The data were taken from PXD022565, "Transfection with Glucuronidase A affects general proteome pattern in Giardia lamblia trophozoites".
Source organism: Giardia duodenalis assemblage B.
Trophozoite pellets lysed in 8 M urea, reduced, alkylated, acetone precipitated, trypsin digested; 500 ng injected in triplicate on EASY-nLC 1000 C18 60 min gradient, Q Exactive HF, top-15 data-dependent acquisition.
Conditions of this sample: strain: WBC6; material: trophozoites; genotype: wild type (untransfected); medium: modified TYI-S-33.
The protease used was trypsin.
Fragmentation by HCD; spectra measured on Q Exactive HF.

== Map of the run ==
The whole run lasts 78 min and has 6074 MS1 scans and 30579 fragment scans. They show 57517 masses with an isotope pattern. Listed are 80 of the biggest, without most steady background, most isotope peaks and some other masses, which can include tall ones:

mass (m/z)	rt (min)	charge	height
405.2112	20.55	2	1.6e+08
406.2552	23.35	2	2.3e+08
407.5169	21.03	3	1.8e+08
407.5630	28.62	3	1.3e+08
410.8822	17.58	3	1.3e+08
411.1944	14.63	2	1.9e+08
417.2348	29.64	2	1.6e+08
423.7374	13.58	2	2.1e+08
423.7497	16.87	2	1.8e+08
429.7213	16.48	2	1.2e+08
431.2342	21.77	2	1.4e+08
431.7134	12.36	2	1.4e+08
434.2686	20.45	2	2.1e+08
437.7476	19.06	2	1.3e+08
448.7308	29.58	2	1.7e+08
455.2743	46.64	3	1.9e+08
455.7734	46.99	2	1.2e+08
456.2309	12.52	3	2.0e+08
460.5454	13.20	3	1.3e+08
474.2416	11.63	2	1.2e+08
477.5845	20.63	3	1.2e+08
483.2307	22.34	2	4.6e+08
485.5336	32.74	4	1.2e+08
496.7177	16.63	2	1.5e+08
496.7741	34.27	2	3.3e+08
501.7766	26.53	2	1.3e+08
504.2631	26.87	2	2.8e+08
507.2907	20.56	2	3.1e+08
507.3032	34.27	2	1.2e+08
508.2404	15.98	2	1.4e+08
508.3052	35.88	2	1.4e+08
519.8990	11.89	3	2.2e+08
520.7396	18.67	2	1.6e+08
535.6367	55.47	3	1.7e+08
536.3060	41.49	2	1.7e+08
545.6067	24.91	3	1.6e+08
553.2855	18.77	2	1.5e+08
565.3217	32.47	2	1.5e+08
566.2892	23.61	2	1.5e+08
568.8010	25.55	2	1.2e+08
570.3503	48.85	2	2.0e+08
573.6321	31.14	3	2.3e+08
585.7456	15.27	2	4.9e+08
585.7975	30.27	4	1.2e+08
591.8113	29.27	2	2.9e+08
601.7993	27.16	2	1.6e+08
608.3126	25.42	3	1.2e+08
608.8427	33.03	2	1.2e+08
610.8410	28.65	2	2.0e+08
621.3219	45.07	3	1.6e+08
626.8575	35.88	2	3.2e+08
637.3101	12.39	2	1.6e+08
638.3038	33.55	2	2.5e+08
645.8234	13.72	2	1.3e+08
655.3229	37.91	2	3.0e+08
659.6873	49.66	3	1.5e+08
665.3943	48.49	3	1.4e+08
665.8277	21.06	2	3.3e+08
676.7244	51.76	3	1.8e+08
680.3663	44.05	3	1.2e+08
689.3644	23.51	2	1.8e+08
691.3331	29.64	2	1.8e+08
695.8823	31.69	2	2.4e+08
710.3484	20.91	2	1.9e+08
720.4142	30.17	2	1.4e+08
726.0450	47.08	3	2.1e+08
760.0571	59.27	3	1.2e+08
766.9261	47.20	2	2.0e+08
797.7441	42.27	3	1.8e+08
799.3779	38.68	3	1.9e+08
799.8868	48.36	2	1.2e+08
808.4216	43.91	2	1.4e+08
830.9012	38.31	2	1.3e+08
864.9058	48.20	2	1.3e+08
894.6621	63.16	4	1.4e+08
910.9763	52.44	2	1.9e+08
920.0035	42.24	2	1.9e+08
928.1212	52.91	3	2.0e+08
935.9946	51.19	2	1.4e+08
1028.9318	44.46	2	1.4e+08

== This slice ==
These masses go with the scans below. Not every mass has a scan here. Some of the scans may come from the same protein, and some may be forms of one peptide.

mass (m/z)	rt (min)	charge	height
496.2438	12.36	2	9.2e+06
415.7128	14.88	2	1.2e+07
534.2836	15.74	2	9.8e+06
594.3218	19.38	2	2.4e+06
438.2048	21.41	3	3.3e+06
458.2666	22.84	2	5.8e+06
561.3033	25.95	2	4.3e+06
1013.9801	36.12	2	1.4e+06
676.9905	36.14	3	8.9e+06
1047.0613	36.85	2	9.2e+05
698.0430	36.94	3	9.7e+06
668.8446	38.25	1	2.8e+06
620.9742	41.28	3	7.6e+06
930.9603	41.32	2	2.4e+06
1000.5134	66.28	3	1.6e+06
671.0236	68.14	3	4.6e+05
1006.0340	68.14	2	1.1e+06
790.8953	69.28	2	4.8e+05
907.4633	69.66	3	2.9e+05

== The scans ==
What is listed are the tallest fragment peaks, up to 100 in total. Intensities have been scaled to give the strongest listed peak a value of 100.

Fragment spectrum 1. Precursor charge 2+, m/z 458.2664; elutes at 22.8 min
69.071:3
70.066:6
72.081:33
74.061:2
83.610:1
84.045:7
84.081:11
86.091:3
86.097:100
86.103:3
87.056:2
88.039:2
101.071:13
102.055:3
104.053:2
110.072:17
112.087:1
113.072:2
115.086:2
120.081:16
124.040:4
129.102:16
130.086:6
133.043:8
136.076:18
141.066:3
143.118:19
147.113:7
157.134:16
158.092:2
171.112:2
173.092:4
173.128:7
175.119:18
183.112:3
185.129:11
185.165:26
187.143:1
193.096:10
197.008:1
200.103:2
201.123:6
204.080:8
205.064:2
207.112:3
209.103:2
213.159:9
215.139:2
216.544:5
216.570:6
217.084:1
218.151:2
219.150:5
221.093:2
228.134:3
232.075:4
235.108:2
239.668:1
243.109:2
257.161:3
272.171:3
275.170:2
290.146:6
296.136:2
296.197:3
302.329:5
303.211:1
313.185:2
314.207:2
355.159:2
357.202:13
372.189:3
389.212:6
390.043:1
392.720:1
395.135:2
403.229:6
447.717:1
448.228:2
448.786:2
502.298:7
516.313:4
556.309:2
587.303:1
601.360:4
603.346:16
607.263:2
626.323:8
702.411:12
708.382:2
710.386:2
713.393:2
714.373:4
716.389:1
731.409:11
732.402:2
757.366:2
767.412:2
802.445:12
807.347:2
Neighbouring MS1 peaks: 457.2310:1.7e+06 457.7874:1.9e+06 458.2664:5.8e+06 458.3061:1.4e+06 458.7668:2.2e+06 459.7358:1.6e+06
Marked peaks:
86.10  imm(L/I)
175.12  y1
603.35  y5
157.13  a2
101.07  imm(Q)
357.20  y6-H2O++
802.45  y7
731.41  y6
185.13  b2
84.05  imm(Q-NH3)
403.23  y3
290.15  y2
516.31  y4
714.37  y6-NH3
713.39  y6-H2O
158.09  y1-NH3
313.19  b3
88.04  imm(D)
392.72  y7-H2O++
112.09  imm(R-NH3)
Candidate: IAQSLIDR
ID confidence: near certain
Source protein: Chromosome Segregation Family protein (QR46_2645, A0A132NTF7)
Apparently also in the isolation window: VLTVINQK (2+), giving y1 147.11, b2 213.16, y2 275.17, b3 314.21, y3 389.21, y4 502.30, y6 702.41

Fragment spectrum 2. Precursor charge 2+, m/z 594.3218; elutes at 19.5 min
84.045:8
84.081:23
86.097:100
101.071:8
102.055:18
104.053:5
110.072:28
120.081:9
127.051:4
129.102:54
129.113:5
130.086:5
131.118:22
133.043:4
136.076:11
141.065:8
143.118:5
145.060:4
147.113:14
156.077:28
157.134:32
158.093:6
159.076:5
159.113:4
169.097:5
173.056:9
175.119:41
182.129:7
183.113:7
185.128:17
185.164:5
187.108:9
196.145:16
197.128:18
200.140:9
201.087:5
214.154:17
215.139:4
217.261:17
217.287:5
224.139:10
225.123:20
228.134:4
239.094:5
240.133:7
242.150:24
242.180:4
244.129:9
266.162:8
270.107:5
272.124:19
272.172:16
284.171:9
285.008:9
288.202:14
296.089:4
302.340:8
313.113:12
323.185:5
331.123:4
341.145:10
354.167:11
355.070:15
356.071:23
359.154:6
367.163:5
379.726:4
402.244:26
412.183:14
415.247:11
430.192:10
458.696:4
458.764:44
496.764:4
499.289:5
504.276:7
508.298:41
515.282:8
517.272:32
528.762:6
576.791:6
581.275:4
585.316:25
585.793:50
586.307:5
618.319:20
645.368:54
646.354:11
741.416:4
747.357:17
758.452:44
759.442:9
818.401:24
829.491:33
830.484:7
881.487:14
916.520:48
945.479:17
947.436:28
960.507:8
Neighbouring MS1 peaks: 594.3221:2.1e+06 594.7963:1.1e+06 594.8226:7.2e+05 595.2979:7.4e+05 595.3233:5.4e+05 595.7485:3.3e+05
Marked peaks:
86.10  imm(L/I)
645.37  y5
916.52  y8
458.76  y8++
758.45  y6
508.30  y9++
175.12  y1
829.49  y7
517.27  y4
402.24  y3
585.32  parent-H2O++
84.08  imm(K-NH3)
272.12  b3
412.18  b5-H2O
415.25  y7++
341.15  b4-H2O
430.19  b5
244.13  a3
173.06  b2
101.07  imm(Q)
84.05  imm(Q-NH3)
158.09  y1-NH3
359.15  b4
323.19  y5++
129.11  imm(R)
499.29  y9-H2O++
145.06  a2
379.73  y6++
Candidate: GDVSALKDQVR
ID confidence: near certain
Apparently also in the isolation window: QLEAENSELR (2+), giving b2 242.15, y2 288.20, y4 504.28, y5 618.32, y6 747.36, y7 818.40, y8 947.44

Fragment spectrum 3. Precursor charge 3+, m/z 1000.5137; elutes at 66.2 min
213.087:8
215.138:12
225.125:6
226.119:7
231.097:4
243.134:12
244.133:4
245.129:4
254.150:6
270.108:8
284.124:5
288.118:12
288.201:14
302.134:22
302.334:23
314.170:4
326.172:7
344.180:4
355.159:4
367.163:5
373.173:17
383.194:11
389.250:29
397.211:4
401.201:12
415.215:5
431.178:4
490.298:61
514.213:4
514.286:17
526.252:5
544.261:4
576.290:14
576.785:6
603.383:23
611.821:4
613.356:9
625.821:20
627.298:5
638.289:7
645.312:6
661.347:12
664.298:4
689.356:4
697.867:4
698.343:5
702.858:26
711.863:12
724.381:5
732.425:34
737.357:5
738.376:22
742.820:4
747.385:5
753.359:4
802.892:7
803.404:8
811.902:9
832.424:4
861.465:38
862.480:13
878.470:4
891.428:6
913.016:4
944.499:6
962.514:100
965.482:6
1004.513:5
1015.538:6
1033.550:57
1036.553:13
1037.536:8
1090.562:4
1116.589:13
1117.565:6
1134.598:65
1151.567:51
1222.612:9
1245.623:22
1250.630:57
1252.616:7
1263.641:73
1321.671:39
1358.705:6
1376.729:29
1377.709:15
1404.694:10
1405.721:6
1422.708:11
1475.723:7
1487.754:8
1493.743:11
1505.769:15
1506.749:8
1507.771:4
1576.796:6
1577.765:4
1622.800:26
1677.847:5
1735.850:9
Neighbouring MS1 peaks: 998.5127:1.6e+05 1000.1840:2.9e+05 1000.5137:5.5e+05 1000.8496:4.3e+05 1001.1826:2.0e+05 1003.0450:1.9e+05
Marked peaks:
962.51  y8
1263.64  y11
1134.60  y10
490.30  y4
1033.55  y9
1250.63  b12
1151.57  b11
1321.67  b13
861.47  y7
732.43  y6
1376.73  y12
389.25  y3
702.86  b14-H2O++
1622.80  b16
603.38  y5
1245.62  y11-H2O
302.13  internal-TAE
738.38  b15-H2O++
625.82  b12++
373.17  internal-SADV
514.29  b5
1505.77  y13
576.29  b11++
288.20  y2
1036.55  b10
1116.59  y10-H2O
215.14  internal-TL
661.35  b13++
288.12  b3
401.20  b4
711.86  b14++
243.13  internal-EI
1493.74  b15
383.19  b4-H2O
1422.71  b14
1404.69  b14-H2O
811.90  b16++
613.36  b6
213.09  internal-ET-H2O
1487.75  y13-H2O
270.11  b3-H2O
802.89  b16-H2O++
326.17  internal-IET-H2O
944.50  y8-H2O
1117.57  y10-NH3
225.13  internal-EI-H2O
1015.54  y9-H2O
1576.80  y14
1358.71  y12-H2O
1677.85  y15
415.22  internal-TAEI
747.39  b15++
724.38  b7-NH3
284.12  internal-TAE-H2O
878.47  b8
314.17  internal-AEI
231.10  internal-ET
431.18  internal-ATEE
344.18  internal-IET
Candidate: DATLLVQHSADVATAEIETATEEITTLR isolated at M+1
ID confidence: near certain

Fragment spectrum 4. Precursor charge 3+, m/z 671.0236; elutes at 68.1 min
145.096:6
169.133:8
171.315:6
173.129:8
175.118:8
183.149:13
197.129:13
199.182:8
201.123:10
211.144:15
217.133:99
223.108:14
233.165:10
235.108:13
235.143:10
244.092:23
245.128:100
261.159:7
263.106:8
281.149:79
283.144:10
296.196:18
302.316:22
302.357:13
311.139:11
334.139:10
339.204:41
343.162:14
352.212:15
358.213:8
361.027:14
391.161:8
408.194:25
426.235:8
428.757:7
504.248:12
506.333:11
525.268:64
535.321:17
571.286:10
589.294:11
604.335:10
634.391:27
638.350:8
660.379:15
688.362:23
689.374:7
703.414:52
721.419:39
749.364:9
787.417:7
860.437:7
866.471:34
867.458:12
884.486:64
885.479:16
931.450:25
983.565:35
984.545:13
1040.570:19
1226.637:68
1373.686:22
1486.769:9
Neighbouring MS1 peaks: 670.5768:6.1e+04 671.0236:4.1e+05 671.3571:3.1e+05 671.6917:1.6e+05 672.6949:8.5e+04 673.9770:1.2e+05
Marked peaks:
245.13  internal-PF
217.13  internal-PF-CO
281.15  y2
1226.64  b12
525.27  y4
884.49  b8
703.41  b7-H2O
339.20  internal-PLQ
721.42  b7
983.57  b9
866.47  b8-H2O
634.39  b6
408.19  internal-PFY
244.09  internal-GAD
688.36  internal-PLQSYV
1373.69  b13
1040.57  b10
296.20  b3
535.32  internal-PVPLQ
211.14  internal-PL
343.16  internal-VGAD
197.13  b2
183.15  internal-PL-CO
867.46  b8-NH3
506.33  b5
589.29  internal-PLQSY
311.14  internal-FY
283.14  internal-FY-CO
233.17  internal-FL-CO
334.14  internal-ADF
1486.77  b14
426.24  internal-PLQS
358.21  internal-FLP
638.35  y5
169.13  a2
391.16  internal-GADF
261.16  internal-FL
Candidate: VPVPLQSYVGADFLPFYV
ID confidence: near certain

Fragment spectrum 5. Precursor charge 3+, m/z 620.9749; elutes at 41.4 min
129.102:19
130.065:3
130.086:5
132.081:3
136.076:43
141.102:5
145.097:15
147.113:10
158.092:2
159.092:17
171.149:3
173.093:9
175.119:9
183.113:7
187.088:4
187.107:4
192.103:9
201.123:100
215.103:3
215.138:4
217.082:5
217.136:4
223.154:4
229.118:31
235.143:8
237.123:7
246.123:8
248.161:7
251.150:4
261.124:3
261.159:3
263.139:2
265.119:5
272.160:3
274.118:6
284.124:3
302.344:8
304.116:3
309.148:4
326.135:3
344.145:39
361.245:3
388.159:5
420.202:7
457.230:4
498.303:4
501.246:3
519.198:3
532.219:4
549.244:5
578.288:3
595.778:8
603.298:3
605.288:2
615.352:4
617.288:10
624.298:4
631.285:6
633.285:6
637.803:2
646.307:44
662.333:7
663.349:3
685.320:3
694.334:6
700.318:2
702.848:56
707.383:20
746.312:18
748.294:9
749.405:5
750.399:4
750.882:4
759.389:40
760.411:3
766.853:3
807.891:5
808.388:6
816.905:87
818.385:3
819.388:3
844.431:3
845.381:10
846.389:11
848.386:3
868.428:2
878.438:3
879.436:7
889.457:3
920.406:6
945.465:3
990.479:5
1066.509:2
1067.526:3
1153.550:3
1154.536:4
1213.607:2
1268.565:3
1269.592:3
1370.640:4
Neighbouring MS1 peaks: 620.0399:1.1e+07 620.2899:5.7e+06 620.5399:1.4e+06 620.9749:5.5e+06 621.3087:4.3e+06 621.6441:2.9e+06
Marked peaks:
201.12  a2
816.91  y13++
702.85  y11++
646.31  y10++
759.39  y12++
344.15  b3
229.12  b2
175.12  y1
595.78  y9++
662.33  y5
420.20  y3
808.39  y13-NH3++
920.41  y7
694.33  y11-NH3++
807.89  y13-H2O++
549.24  y4
532.22  y4-NH3
215.14  internal-LT
457.23  b4
750.88  y12-NH3++
326.14  b3-H2O
158.09  y1-NH3
Candidate: DLDLLTNREELENMR
ID confidence: near certain
Source protein: Chromosome Segregation Family protein (QR46_2645, A0A132NTF7)
Apparently also in the isolation window: KGC[+57.0215]EGVDVVYTDSWMSYHITK (4+), giving y1 147.11, y2 248.16, y3 361.25, y4 498.30, b6 631.29, b7 746.31, b8 845.38, y7 879.44

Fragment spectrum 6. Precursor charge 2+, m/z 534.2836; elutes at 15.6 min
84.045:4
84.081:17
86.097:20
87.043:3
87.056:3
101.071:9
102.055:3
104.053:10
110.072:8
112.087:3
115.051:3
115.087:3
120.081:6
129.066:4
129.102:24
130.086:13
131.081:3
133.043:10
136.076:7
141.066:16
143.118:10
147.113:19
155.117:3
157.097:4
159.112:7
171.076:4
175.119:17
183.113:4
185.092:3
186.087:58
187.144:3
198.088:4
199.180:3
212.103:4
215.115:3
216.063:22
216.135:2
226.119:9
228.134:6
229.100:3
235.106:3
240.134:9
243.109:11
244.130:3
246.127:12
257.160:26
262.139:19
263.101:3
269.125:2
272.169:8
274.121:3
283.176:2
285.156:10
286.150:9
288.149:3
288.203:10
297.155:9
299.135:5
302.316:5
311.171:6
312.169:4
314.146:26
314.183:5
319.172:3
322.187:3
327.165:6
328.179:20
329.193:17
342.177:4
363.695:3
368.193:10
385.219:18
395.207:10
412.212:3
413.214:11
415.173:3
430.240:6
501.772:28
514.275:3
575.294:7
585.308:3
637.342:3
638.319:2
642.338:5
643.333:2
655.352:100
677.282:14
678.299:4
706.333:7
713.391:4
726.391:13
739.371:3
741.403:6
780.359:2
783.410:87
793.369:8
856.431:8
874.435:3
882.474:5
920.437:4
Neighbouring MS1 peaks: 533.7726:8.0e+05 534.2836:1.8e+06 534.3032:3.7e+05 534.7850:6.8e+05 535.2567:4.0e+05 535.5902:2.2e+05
Marked peaks:
655.35  y6
783.41  y8
186.09  b3
257.16  a4
328.18  y6++
385.22  a6
175.12  y1
329.19  y3
726.39  y7
413.21  b6
395.21  b6-H2O
285.16  b4
297.16  internal-APQ
101.07  imm(Q)
226.12  internal-GAP
430.24  y4
228.13  internal-GAV
327.17  internal-PQT
314.18  a5
882.47  y9
84.05  imm(Q-NH3)
312.17  y3-NH3
342.18  b5
87.06  a2
319.17  y6-H2O++
112.09  imm(R-NH3)
215.12  y2-NH3
363.70  y7++
739.37  b9
637.34  y6-H2O
115.05  b2
638.32  b8
Candidate: GGAVGAPQTPGR
ID confidence: near certain
Source protein: Chromosome Segregation Family protein (QR46_2645, A0A132NTF7)

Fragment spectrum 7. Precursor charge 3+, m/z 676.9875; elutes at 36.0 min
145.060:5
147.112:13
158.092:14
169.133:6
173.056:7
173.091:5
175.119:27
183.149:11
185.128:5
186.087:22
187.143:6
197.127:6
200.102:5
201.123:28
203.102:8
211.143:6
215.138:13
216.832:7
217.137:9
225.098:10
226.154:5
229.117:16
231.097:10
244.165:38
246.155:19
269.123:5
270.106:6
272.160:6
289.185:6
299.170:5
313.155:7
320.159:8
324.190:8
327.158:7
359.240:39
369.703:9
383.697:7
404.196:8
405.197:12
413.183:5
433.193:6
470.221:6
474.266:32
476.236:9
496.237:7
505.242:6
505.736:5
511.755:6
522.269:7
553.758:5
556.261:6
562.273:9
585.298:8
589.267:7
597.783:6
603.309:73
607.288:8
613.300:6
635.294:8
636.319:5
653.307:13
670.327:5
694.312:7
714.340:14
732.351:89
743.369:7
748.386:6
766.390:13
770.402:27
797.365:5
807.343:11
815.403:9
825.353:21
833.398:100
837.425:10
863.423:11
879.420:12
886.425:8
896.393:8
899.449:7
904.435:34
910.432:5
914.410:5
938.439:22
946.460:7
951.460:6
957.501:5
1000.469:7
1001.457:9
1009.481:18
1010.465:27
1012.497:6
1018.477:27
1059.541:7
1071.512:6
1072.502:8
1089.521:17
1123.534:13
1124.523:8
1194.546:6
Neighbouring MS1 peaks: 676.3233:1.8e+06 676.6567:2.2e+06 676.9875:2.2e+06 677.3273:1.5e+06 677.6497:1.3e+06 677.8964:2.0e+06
Marked peaks:
833.40  y7
732.35  y6
603.31  y5
359.24  y3
904.44  y8
474.27  y4
201.12  internal-LS
175.12  y1
1018.48  y9
186.09  internal-AN
938.44  b9
825.35  b8
246.16  y2
1009.48  b10
1089.52  y10
229.12  internal-DI
714.34  y6-H2O
158.09  y1-NH3
1123.53  b11
653.31  internal-PLSHSM
879.42  y16++
807.34  b8-H2O
183.15  internal-PL-CO
231.10  internal-TE
225.10  internal-SH
815.40  y7-H2O
1001.46  y9-NH3
562.27  b11++
1072.50  y10-NH3
886.43  y8-H2O
203.10  internal-TE-CO
585.30  y5-H2O
607.29  b6
1000.47  y9-H2O
694.31  b7
173.06  b2
496.24  b10-H2O++
522.27  internal-PLSHS
589.27  b6-H2O
597.78  b12++
1071.51  y10-H2O
270.11  b3
211.14  internal-PL
1194.55  b12
505.24  b10++
470.22  b5
299.17  internal-IAN
670.33  parent-H2O+++
173.09  internal-AT
797.37  a8
145.06  a2
185.13  internal-IA
413.18  b8++
553.76  b11-NH3++
Candidate: GDPLSHSMIANATEEDIAR isolated at M+2
ID confidence: near certain
Source protein: Chromosome Segregation Family protein (QR46_2645, A0A132NTF7)

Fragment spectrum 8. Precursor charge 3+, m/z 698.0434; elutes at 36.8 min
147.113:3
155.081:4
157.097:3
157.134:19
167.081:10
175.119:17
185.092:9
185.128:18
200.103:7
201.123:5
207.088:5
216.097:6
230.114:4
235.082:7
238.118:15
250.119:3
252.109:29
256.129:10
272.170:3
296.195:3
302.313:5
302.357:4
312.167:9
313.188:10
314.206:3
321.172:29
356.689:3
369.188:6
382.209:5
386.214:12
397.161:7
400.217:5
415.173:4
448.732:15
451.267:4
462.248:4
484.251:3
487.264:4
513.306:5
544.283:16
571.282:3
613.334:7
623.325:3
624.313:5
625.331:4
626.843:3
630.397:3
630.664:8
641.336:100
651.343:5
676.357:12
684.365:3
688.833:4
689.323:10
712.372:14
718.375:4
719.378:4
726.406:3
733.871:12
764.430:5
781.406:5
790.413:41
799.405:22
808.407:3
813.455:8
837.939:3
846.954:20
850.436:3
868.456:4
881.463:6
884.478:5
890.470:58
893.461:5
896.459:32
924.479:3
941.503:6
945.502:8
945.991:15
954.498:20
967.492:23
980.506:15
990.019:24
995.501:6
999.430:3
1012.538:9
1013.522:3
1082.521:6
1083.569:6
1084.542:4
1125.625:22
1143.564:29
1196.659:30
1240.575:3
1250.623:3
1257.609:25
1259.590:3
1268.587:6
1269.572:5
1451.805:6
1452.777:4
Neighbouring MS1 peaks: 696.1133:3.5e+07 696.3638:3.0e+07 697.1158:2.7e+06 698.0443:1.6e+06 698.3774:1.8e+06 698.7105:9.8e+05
Compared with scan 1, this peptide measures about 1176.59 Da heavier. The peaks in common include that scan's b2, b3 and y1.
Marked peaks:
641.34  y6
890.47  y17++
790.41  y15++
896.46  y9
1196.66  b11
321.17  y6++
990.02  y19++
967.49  y10
1125.63  b10
799.41  y8
846.95  y16++
954.50  y18++
157.13  a2
185.13  b2
175.12  y1
544.28  y5
238.12  internal-APS-H2O
448.73  y9++
945.99  y18-NH3++
712.37  y7
386.21  y3
676.36  y13++
733.87  y14++
167.08  internal-PS-H2O
313.19  b3
256.13  internal-APS
312.17  y6-H2O++
185.09  internal-PS
945.50  y18-H2O++
200.10  internal-AQ
216.10  internal-QS
369.19  y3-NH3
881.46  y17-H2O++
1082.52  y11
201.12  internal-SL
513.31  b5
400.22  b4
382.21  b4-H2O
624.31  y6-NH3
487.26  y4
155.08  internal-PG
157.10  internal-PS-CO
314.21  internal-SLI
484.25  y10++
623.33  y6-H2O
356.69  y7++
296.20  internal-SLI-H2O
Candidate: IAQSLIDRLDAPSAPGTPNR
ID confidence: near certain
Source protein: Chromosome Segregation Family protein (QR46_2645, A0A132NTF7)

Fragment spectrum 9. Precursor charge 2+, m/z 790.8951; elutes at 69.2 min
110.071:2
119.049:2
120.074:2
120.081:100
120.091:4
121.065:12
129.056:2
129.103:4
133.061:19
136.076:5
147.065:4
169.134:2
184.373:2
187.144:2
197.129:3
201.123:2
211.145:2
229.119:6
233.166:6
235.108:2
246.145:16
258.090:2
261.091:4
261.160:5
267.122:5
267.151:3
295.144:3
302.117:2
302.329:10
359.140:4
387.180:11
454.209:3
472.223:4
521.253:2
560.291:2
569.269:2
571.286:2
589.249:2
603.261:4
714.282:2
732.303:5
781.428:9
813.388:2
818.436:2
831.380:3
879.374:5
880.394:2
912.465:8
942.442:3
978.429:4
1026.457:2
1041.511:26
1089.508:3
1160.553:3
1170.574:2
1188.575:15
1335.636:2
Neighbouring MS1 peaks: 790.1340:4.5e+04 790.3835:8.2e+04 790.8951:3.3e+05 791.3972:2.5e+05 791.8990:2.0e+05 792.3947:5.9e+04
Marked peaks:
120.08  imm(F)
1041.51  b9
133.06  y1
246.15  y2
1188.58  b10
781.43  b7
912.47  b8
233.17  internal-FL-CO
229.12  y2-NH3
261.16  internal-FL
732.30  internal-PC[+57.0215]TIME
472.22  internal-IPC[+57.0215]T
359.14  internal-PC[+57.0215]T
603.26  internal-PC[+57.0215]TIM
261.09  internal-ME
295.14  internal-FF
197.13  b2
267.15  internal-FF-CO
1335.64  b11
1170.57  b10-H2O
211.15  internal-PI
169.13  a2
258.09  internal-PC[+57.0215]
Candidate: VPIPC[+57.0215]TIMEFFLN
ID confidence: near certain

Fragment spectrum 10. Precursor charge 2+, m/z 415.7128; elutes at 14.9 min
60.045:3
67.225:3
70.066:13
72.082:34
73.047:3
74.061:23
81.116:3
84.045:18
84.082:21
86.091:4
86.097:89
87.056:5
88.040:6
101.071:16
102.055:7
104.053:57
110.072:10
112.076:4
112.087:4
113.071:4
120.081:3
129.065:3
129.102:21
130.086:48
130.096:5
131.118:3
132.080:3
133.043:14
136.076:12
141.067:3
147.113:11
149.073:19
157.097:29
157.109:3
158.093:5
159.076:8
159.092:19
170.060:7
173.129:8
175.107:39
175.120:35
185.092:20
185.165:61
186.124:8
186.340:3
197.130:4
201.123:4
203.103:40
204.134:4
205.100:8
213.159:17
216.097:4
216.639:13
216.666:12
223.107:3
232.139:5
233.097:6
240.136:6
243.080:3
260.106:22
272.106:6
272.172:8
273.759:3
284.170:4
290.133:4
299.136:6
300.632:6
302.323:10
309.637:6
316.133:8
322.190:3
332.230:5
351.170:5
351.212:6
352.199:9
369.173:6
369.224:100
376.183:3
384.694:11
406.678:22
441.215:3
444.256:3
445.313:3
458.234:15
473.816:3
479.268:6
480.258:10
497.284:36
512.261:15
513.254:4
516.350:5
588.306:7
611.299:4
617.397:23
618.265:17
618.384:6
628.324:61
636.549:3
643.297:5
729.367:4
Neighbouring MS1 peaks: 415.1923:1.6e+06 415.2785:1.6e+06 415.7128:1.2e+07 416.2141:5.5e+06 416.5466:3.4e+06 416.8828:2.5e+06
Marked peaks:
369.22  y3
628.32  y5
104.05  imm(M)
203.10  b2
175.11  a2
497.28  y4
175.12  y1
74.06  a1
185.09  b2-H2O
84.05  imm(Q-NH3)
101.07  imm(Q)
70.07  imm(P)
480.26  y4-NH3
352.20  y3-NH3
316.13  b3-H2O
272.17  y2
351.21  y3-H2O
158.09  y1-NH3
729.37  y6
611.30  y5-NH3
112.09  imm(R-NH3)
157.11  y1-H2O
Candidate: TTMQPPR
ID confidence: near certain
Source protein: Chromosome Segregation Family protein (QR46_2645, A0A132NTF7)
Apparently also in the isolation window: LVTAIGKK (2+), giving y1 147.11, b2 213.16, y3 332.23, y4 445.31, y5 516.35, y6 617.40

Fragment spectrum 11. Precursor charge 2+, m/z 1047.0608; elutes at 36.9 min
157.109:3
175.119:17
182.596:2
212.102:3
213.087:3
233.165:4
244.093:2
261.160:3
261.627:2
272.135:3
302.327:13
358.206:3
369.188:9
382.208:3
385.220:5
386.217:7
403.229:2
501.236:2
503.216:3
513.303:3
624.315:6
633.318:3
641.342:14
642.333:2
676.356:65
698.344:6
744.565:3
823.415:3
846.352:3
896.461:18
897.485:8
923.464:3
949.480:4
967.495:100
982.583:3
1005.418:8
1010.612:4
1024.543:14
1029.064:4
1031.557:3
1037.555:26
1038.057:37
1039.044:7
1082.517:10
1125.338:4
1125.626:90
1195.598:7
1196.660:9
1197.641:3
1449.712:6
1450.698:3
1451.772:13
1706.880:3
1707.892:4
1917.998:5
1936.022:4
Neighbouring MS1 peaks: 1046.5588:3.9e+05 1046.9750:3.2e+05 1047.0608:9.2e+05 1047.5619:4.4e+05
Marked peaks:
967.50  y10
1125.63  b10
676.36  y13++
1038.06  parent-NH3++
1037.56  parent-H2O++
896.46  y9
175.12  y1
641.34  y6
1451.77  b14
1082.52  y11
369.19  y3-NH3
1196.66  b11
386.22  y3
1195.60  y12
624.32  y6-NH3
1449.71  y14-NH3
385.22  internal-IDR
1918.00  b19
949.48  y10-H2O
1010.61  b9
1707.89  b17 isotope
1706.88  b17
272.14  y2-NH3
212.10  internal-PN
382.21  b4-H2O
513.30  b5
157.11  y1-H2O
Candidate: IAQSLIDRLDAPSAPGTPNR isolated at M+1
ID confidence: very likely
Source protein: Chromosome Segregation Family protein (QR46_2645, A0A132NTF7)

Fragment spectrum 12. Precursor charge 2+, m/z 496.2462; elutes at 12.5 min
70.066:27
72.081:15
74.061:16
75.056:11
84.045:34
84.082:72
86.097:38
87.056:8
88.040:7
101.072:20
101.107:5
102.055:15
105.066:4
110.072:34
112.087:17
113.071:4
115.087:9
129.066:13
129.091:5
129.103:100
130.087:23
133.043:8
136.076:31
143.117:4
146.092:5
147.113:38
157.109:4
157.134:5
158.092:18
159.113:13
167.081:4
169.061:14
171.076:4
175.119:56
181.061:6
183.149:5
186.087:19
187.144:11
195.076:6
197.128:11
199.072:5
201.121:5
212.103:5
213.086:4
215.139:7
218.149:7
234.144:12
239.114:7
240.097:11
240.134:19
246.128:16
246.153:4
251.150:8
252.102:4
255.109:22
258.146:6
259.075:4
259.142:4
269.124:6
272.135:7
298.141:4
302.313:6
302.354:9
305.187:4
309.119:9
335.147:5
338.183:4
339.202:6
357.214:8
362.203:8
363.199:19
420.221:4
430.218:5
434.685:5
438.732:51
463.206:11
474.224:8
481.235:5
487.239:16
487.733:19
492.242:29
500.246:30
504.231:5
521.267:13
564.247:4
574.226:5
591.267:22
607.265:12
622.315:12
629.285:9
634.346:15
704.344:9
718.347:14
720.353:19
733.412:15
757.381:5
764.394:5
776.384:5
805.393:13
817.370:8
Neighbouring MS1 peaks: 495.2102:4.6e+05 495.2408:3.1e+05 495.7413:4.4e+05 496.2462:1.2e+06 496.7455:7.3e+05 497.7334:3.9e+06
Marked peaks:
175.12  y1
438.73  y7++
86.10  imm(L/I)
84.05  imm(E-H2O)
500.25  b4
492.24  y4
255.11  b2-NH3
487.73  parent-NH3++
363.20  y3
720.35  y6
158.09  y1-NH3
112.09  imm(R-NH3)
487.24  parent-H2O++
74.06  imm(T)
102.06  imm(E)
607.27  y5
629.29  b5
817.37  b7
272.14  b2
88.04  a1
430.22  y7-NH3++
157.11  y1-H2O
259.14  y2-NH3
Candidate: DRLDESTR
ID confidence: near certain
Source protein: Chromosome Segregation Family protein (QR46_2645, A0A132NTF7)

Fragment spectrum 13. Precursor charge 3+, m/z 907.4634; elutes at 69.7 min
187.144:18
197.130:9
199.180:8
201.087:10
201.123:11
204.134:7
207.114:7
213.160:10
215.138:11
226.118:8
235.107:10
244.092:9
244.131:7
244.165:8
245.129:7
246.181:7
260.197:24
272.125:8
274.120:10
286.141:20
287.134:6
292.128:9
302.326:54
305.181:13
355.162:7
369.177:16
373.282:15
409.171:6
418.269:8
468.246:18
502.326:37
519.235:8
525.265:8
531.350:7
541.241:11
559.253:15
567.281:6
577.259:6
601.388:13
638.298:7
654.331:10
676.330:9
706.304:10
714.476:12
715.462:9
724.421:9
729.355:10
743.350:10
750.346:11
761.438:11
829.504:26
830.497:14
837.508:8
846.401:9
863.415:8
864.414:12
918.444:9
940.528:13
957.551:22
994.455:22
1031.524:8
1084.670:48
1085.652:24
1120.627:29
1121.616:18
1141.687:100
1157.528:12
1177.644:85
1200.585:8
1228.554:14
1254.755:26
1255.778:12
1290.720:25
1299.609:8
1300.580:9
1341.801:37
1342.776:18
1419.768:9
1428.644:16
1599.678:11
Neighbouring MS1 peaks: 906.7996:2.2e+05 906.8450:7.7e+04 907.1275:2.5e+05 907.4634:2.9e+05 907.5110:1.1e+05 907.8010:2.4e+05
Marked peaks:
1177.64  y10
502.33  y4
1120.63  y9
829.50  y7
1290.72  y11
260.20  y2
994.46  b9
957.55  y8
187.14  y3++
1428.64  b13
373.28  y3
1228.55  b11
940.53  y8-NH3
601.39  y5
714.48  y6
864.41  b8 isotope
1157.53  b10
750.35  b7
706.30  b13-NH3++
1419.77  y12
846.40  b8-NH3
226.12  b2-H2O
1299.61  b12
863.42  b8
272.13  internal-AAE
244.13  b2
287.13  internal-NTA
Candidate: DKYGNTALMYAAELGYQDLVEILK isolated at M+2
ID confidence: near certain

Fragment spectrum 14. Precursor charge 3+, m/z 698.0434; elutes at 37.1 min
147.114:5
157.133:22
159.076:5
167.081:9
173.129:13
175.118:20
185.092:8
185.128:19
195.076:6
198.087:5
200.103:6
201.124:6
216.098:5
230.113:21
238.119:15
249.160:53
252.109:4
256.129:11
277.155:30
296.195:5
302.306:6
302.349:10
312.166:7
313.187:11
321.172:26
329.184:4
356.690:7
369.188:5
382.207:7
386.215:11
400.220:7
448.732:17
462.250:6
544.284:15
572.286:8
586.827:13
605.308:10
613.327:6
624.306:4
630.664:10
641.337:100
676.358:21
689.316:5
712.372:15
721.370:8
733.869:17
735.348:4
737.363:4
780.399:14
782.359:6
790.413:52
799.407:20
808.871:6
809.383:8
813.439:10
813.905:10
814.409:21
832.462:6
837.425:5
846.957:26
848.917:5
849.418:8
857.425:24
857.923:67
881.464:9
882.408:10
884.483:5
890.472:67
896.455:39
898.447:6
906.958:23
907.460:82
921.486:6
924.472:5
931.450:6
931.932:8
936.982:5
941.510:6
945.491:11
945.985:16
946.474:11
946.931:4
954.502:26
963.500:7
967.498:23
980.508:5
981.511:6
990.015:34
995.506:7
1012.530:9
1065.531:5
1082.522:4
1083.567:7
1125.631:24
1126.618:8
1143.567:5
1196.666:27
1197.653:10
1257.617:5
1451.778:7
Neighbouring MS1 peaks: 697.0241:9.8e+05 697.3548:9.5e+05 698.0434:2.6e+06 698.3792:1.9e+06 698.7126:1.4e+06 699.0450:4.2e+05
Same precursor as scan 8 and at about the same time. Shared peaks include scan 8's y11, y13++, y14++, y15++, y16++, y17++, y18++ and y19++.
Marked peaks:
641.34  y6
890.47  y17++
790.41  y15++
896.46  y9
990.02  y19++
1196.67  b11
846.96  y16++
321.17  y6++
954.50  y18++
1125.63  b10
967.50  y10
157.13  a2
676.36  y13++
799.41  y8
175.12  y1
185.13  b2
733.87  y14++
448.73  y9++
945.99  y18-NH3++
238.12  internal-APS-H2O
712.37  y7
544.28  y5
173.13  internal-SL-CO
313.19  b3
386.22  y3
256.13  internal-APS
945.49  y18-H2O++
167.08  internal-PS-H2O
881.46  y17-H2O++
185.09  internal-PS
1451.78  b14
356.69  y7++
400.22  b4
312.17  y6-H2O++
382.21  b4-H2O
201.12  internal-SL
200.10  internal-AQ
981.51  y19-NH3++
216.10  internal-QS
369.19  y3-NH3
198.09  internal-QS-H2O
159.08  internal-SA
624.31  y6-NH3
1082.52  y11
329.18  internal-QSL
Candidate: IAQSLIDRLDAPSAPGTPNR
ID confidence: near certain
Source protein: Chromosome Segregation Family protein (QR46_2645, A0A132NTF7)

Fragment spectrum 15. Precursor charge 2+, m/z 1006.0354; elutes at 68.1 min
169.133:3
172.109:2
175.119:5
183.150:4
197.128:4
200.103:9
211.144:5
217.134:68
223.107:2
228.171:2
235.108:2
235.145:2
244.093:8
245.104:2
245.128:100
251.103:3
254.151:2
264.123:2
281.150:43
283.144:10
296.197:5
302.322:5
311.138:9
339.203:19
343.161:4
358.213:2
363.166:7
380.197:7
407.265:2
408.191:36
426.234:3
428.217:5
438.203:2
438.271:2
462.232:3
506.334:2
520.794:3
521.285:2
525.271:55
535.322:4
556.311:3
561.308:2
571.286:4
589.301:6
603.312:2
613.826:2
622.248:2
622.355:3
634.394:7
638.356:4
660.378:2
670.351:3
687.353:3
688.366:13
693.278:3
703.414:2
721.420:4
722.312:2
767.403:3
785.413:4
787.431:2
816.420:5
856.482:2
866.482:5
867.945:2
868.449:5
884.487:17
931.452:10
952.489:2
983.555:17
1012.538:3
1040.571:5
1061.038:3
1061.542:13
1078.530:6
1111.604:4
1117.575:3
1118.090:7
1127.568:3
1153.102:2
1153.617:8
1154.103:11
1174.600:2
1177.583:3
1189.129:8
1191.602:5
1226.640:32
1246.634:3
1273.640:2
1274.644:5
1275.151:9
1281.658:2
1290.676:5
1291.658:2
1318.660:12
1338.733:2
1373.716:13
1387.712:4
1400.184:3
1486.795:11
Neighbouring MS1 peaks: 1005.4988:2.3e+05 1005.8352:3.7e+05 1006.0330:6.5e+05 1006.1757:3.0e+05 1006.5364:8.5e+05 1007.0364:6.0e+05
Same neutral mass as scan 4, in a different charge state and at about the same time. The peaks in common include scan 4's b9, b10, b12, b13, b14, y2, y4 and y5.
Marked peaks:
525.27  y4
281.15  y2
408.19  internal-PFY
1226.64  b12
339.20  internal-PLQ
884.49  b8
983.56  b9
688.37  internal-PLQSYV
1373.72  b13
1486.80  b14
244.09  internal-GAD
634.39  b6
589.30  internal-PLQSY
1040.57  b10
428.22  y3
296.20  b3
866.48  b8-H2O
197.13  b2
535.32  internal-PVPLQ
1111.60  b11
343.16  internal-VGAD
638.36  y5
721.42  b7
426.23  internal-PLQS
1127.57  y10
169.13  a2
622.36  internal-PVPLQS
407.27  internal-PVPL
438.27  internal-VPLQ
506.33  b5
703.41  b7-H2O
358.21  internal-FLP
Candidate: VPVPLQSYVGADFLPFYV
ID confidence: near certain

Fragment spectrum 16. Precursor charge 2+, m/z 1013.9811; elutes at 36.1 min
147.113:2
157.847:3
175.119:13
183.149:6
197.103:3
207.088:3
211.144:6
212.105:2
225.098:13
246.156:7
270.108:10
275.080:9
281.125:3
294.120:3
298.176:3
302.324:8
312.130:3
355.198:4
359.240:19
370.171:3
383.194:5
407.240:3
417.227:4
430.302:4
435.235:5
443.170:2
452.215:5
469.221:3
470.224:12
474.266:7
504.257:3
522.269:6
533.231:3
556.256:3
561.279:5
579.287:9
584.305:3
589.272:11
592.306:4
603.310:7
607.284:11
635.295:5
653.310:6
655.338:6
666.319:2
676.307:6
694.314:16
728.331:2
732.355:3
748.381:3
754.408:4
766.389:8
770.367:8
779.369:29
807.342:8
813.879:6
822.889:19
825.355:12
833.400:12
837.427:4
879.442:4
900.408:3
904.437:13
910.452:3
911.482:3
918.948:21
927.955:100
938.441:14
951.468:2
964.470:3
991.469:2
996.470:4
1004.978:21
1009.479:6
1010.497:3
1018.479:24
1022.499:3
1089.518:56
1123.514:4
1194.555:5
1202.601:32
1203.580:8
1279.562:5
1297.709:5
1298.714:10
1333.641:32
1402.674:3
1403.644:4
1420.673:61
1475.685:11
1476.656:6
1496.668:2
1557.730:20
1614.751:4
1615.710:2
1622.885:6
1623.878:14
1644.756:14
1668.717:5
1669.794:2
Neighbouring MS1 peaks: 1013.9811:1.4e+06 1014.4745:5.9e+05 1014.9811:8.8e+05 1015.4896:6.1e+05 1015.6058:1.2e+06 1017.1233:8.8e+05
Marked peaks:
927.96  y17++
1420.67  y13
1089.52  y10
1333.64  y12
1202.60  y11
779.37  y14++
1018.48  y9
1004.98  parent-H2O++
918.95  y17-H2O++
1557.73  y14
359.24  y3
822.89  y15++
694.31  b7
938.44  b9
1644.76  y15
175.12  y1
904.44  y8
225.10  internal-SH
825.36  b8
833.40  y7
470.22  b5
607.28  b6
589.27  b6-H2O
270.11  b3
579.29  a6
770.37  y14-H2O++
807.34  b8-H2O
474.27  y4
603.31  y5
246.16  y2
813.88  y15-H2O++
522.27  internal-PLSHS
1009.48  b10
183.15  internal-PL-CO
653.31  internal-PLSHSM
211.14  internal-PL
676.31  b7-H2O
383.19  b4
435.24  internal-PLSH
1194.56  b12
1668.72  b16
452.22  b5-H2O
355.20  a4
1403.64  y13-NH3
1123.51  b11
298.18  internal-PLS
732.36  y6
197.10  internal-SH-CO
469.22  internal-HSMI
294.12  internal-SHS-H2O
207.09  internal-SH-H2O
312.13  internal-SHS
1402.67  y13-H2O
443.17  internal-SHSM
666.32  a7
991.47  b10-H2O
Candidate: GDPLSHSMIANATEEDIAR
ID confidence: near certain
Source protein: Chromosome Segregation Family protein (QR46_2645, A0A132NTF7)

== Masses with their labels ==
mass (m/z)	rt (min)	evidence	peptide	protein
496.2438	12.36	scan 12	DRLDESTR	Chromosome Segregation Family protein (A0A132NTF7)
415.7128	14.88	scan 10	TTMQPPR	Chromosome Segregation Family protein (A0A132NTF7)
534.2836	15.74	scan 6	GGAVGAPQTPGR	Chromosome Segregation Family protein (A0A132NTF7)
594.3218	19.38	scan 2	GDVSALKDQVR	-
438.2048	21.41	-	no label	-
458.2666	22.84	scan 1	IAQSLIDR	Chromosome Segregation Family protein (A0A132NTF7)
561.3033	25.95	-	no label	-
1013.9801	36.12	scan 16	GDPLSHSMIANATEEDIAR	Chromosome Segregation Family protein (A0A132NTF7)
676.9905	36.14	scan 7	GDPLSHSMIANATEEDIAR isolated at M+2	Chromosome Segregation Family protein (A0A132NTF7)
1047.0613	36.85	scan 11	IAQSLIDRLDAPSAPGTPNR isolated at M+1	Chromosome Segregation Family protein (A0A132NTF7)
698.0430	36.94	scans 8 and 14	IAQSLIDRLDAPSAPGTPNR	Chromosome Segregation Family protein (A0A132NTF7)
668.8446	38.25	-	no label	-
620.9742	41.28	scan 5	DLDLLTNREELENMR	Chromosome Segregation Family protein (A0A132NTF7)
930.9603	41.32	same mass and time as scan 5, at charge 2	DLDLLTNREELENMR	Chromosome Segregation Family protein (A0A132NTF7)
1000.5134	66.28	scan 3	DATLLVQHSADVATAEIETATEEITTLR isolated at M+1	-
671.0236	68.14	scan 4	VPVPLQSYVGADFLPFYV	-
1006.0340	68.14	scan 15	VPVPLQSYVGADFLPFYV	-
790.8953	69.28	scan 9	VPIPC[+57.0215]TIMEFFLN	-
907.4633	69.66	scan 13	DKYGNTALMYAAELGYQDLVEILK isolated at M+2	-

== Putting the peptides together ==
- Scans 1, 5, 6, 7, 8, 10, 11, 12, 14 and 16: 7 peptides of Chromosome Segregation Family protein (QR46_2645, A0A132NTF7). These scans cover residues 57-102, 223-230, 270-281 and 321-335 of its 563 residues.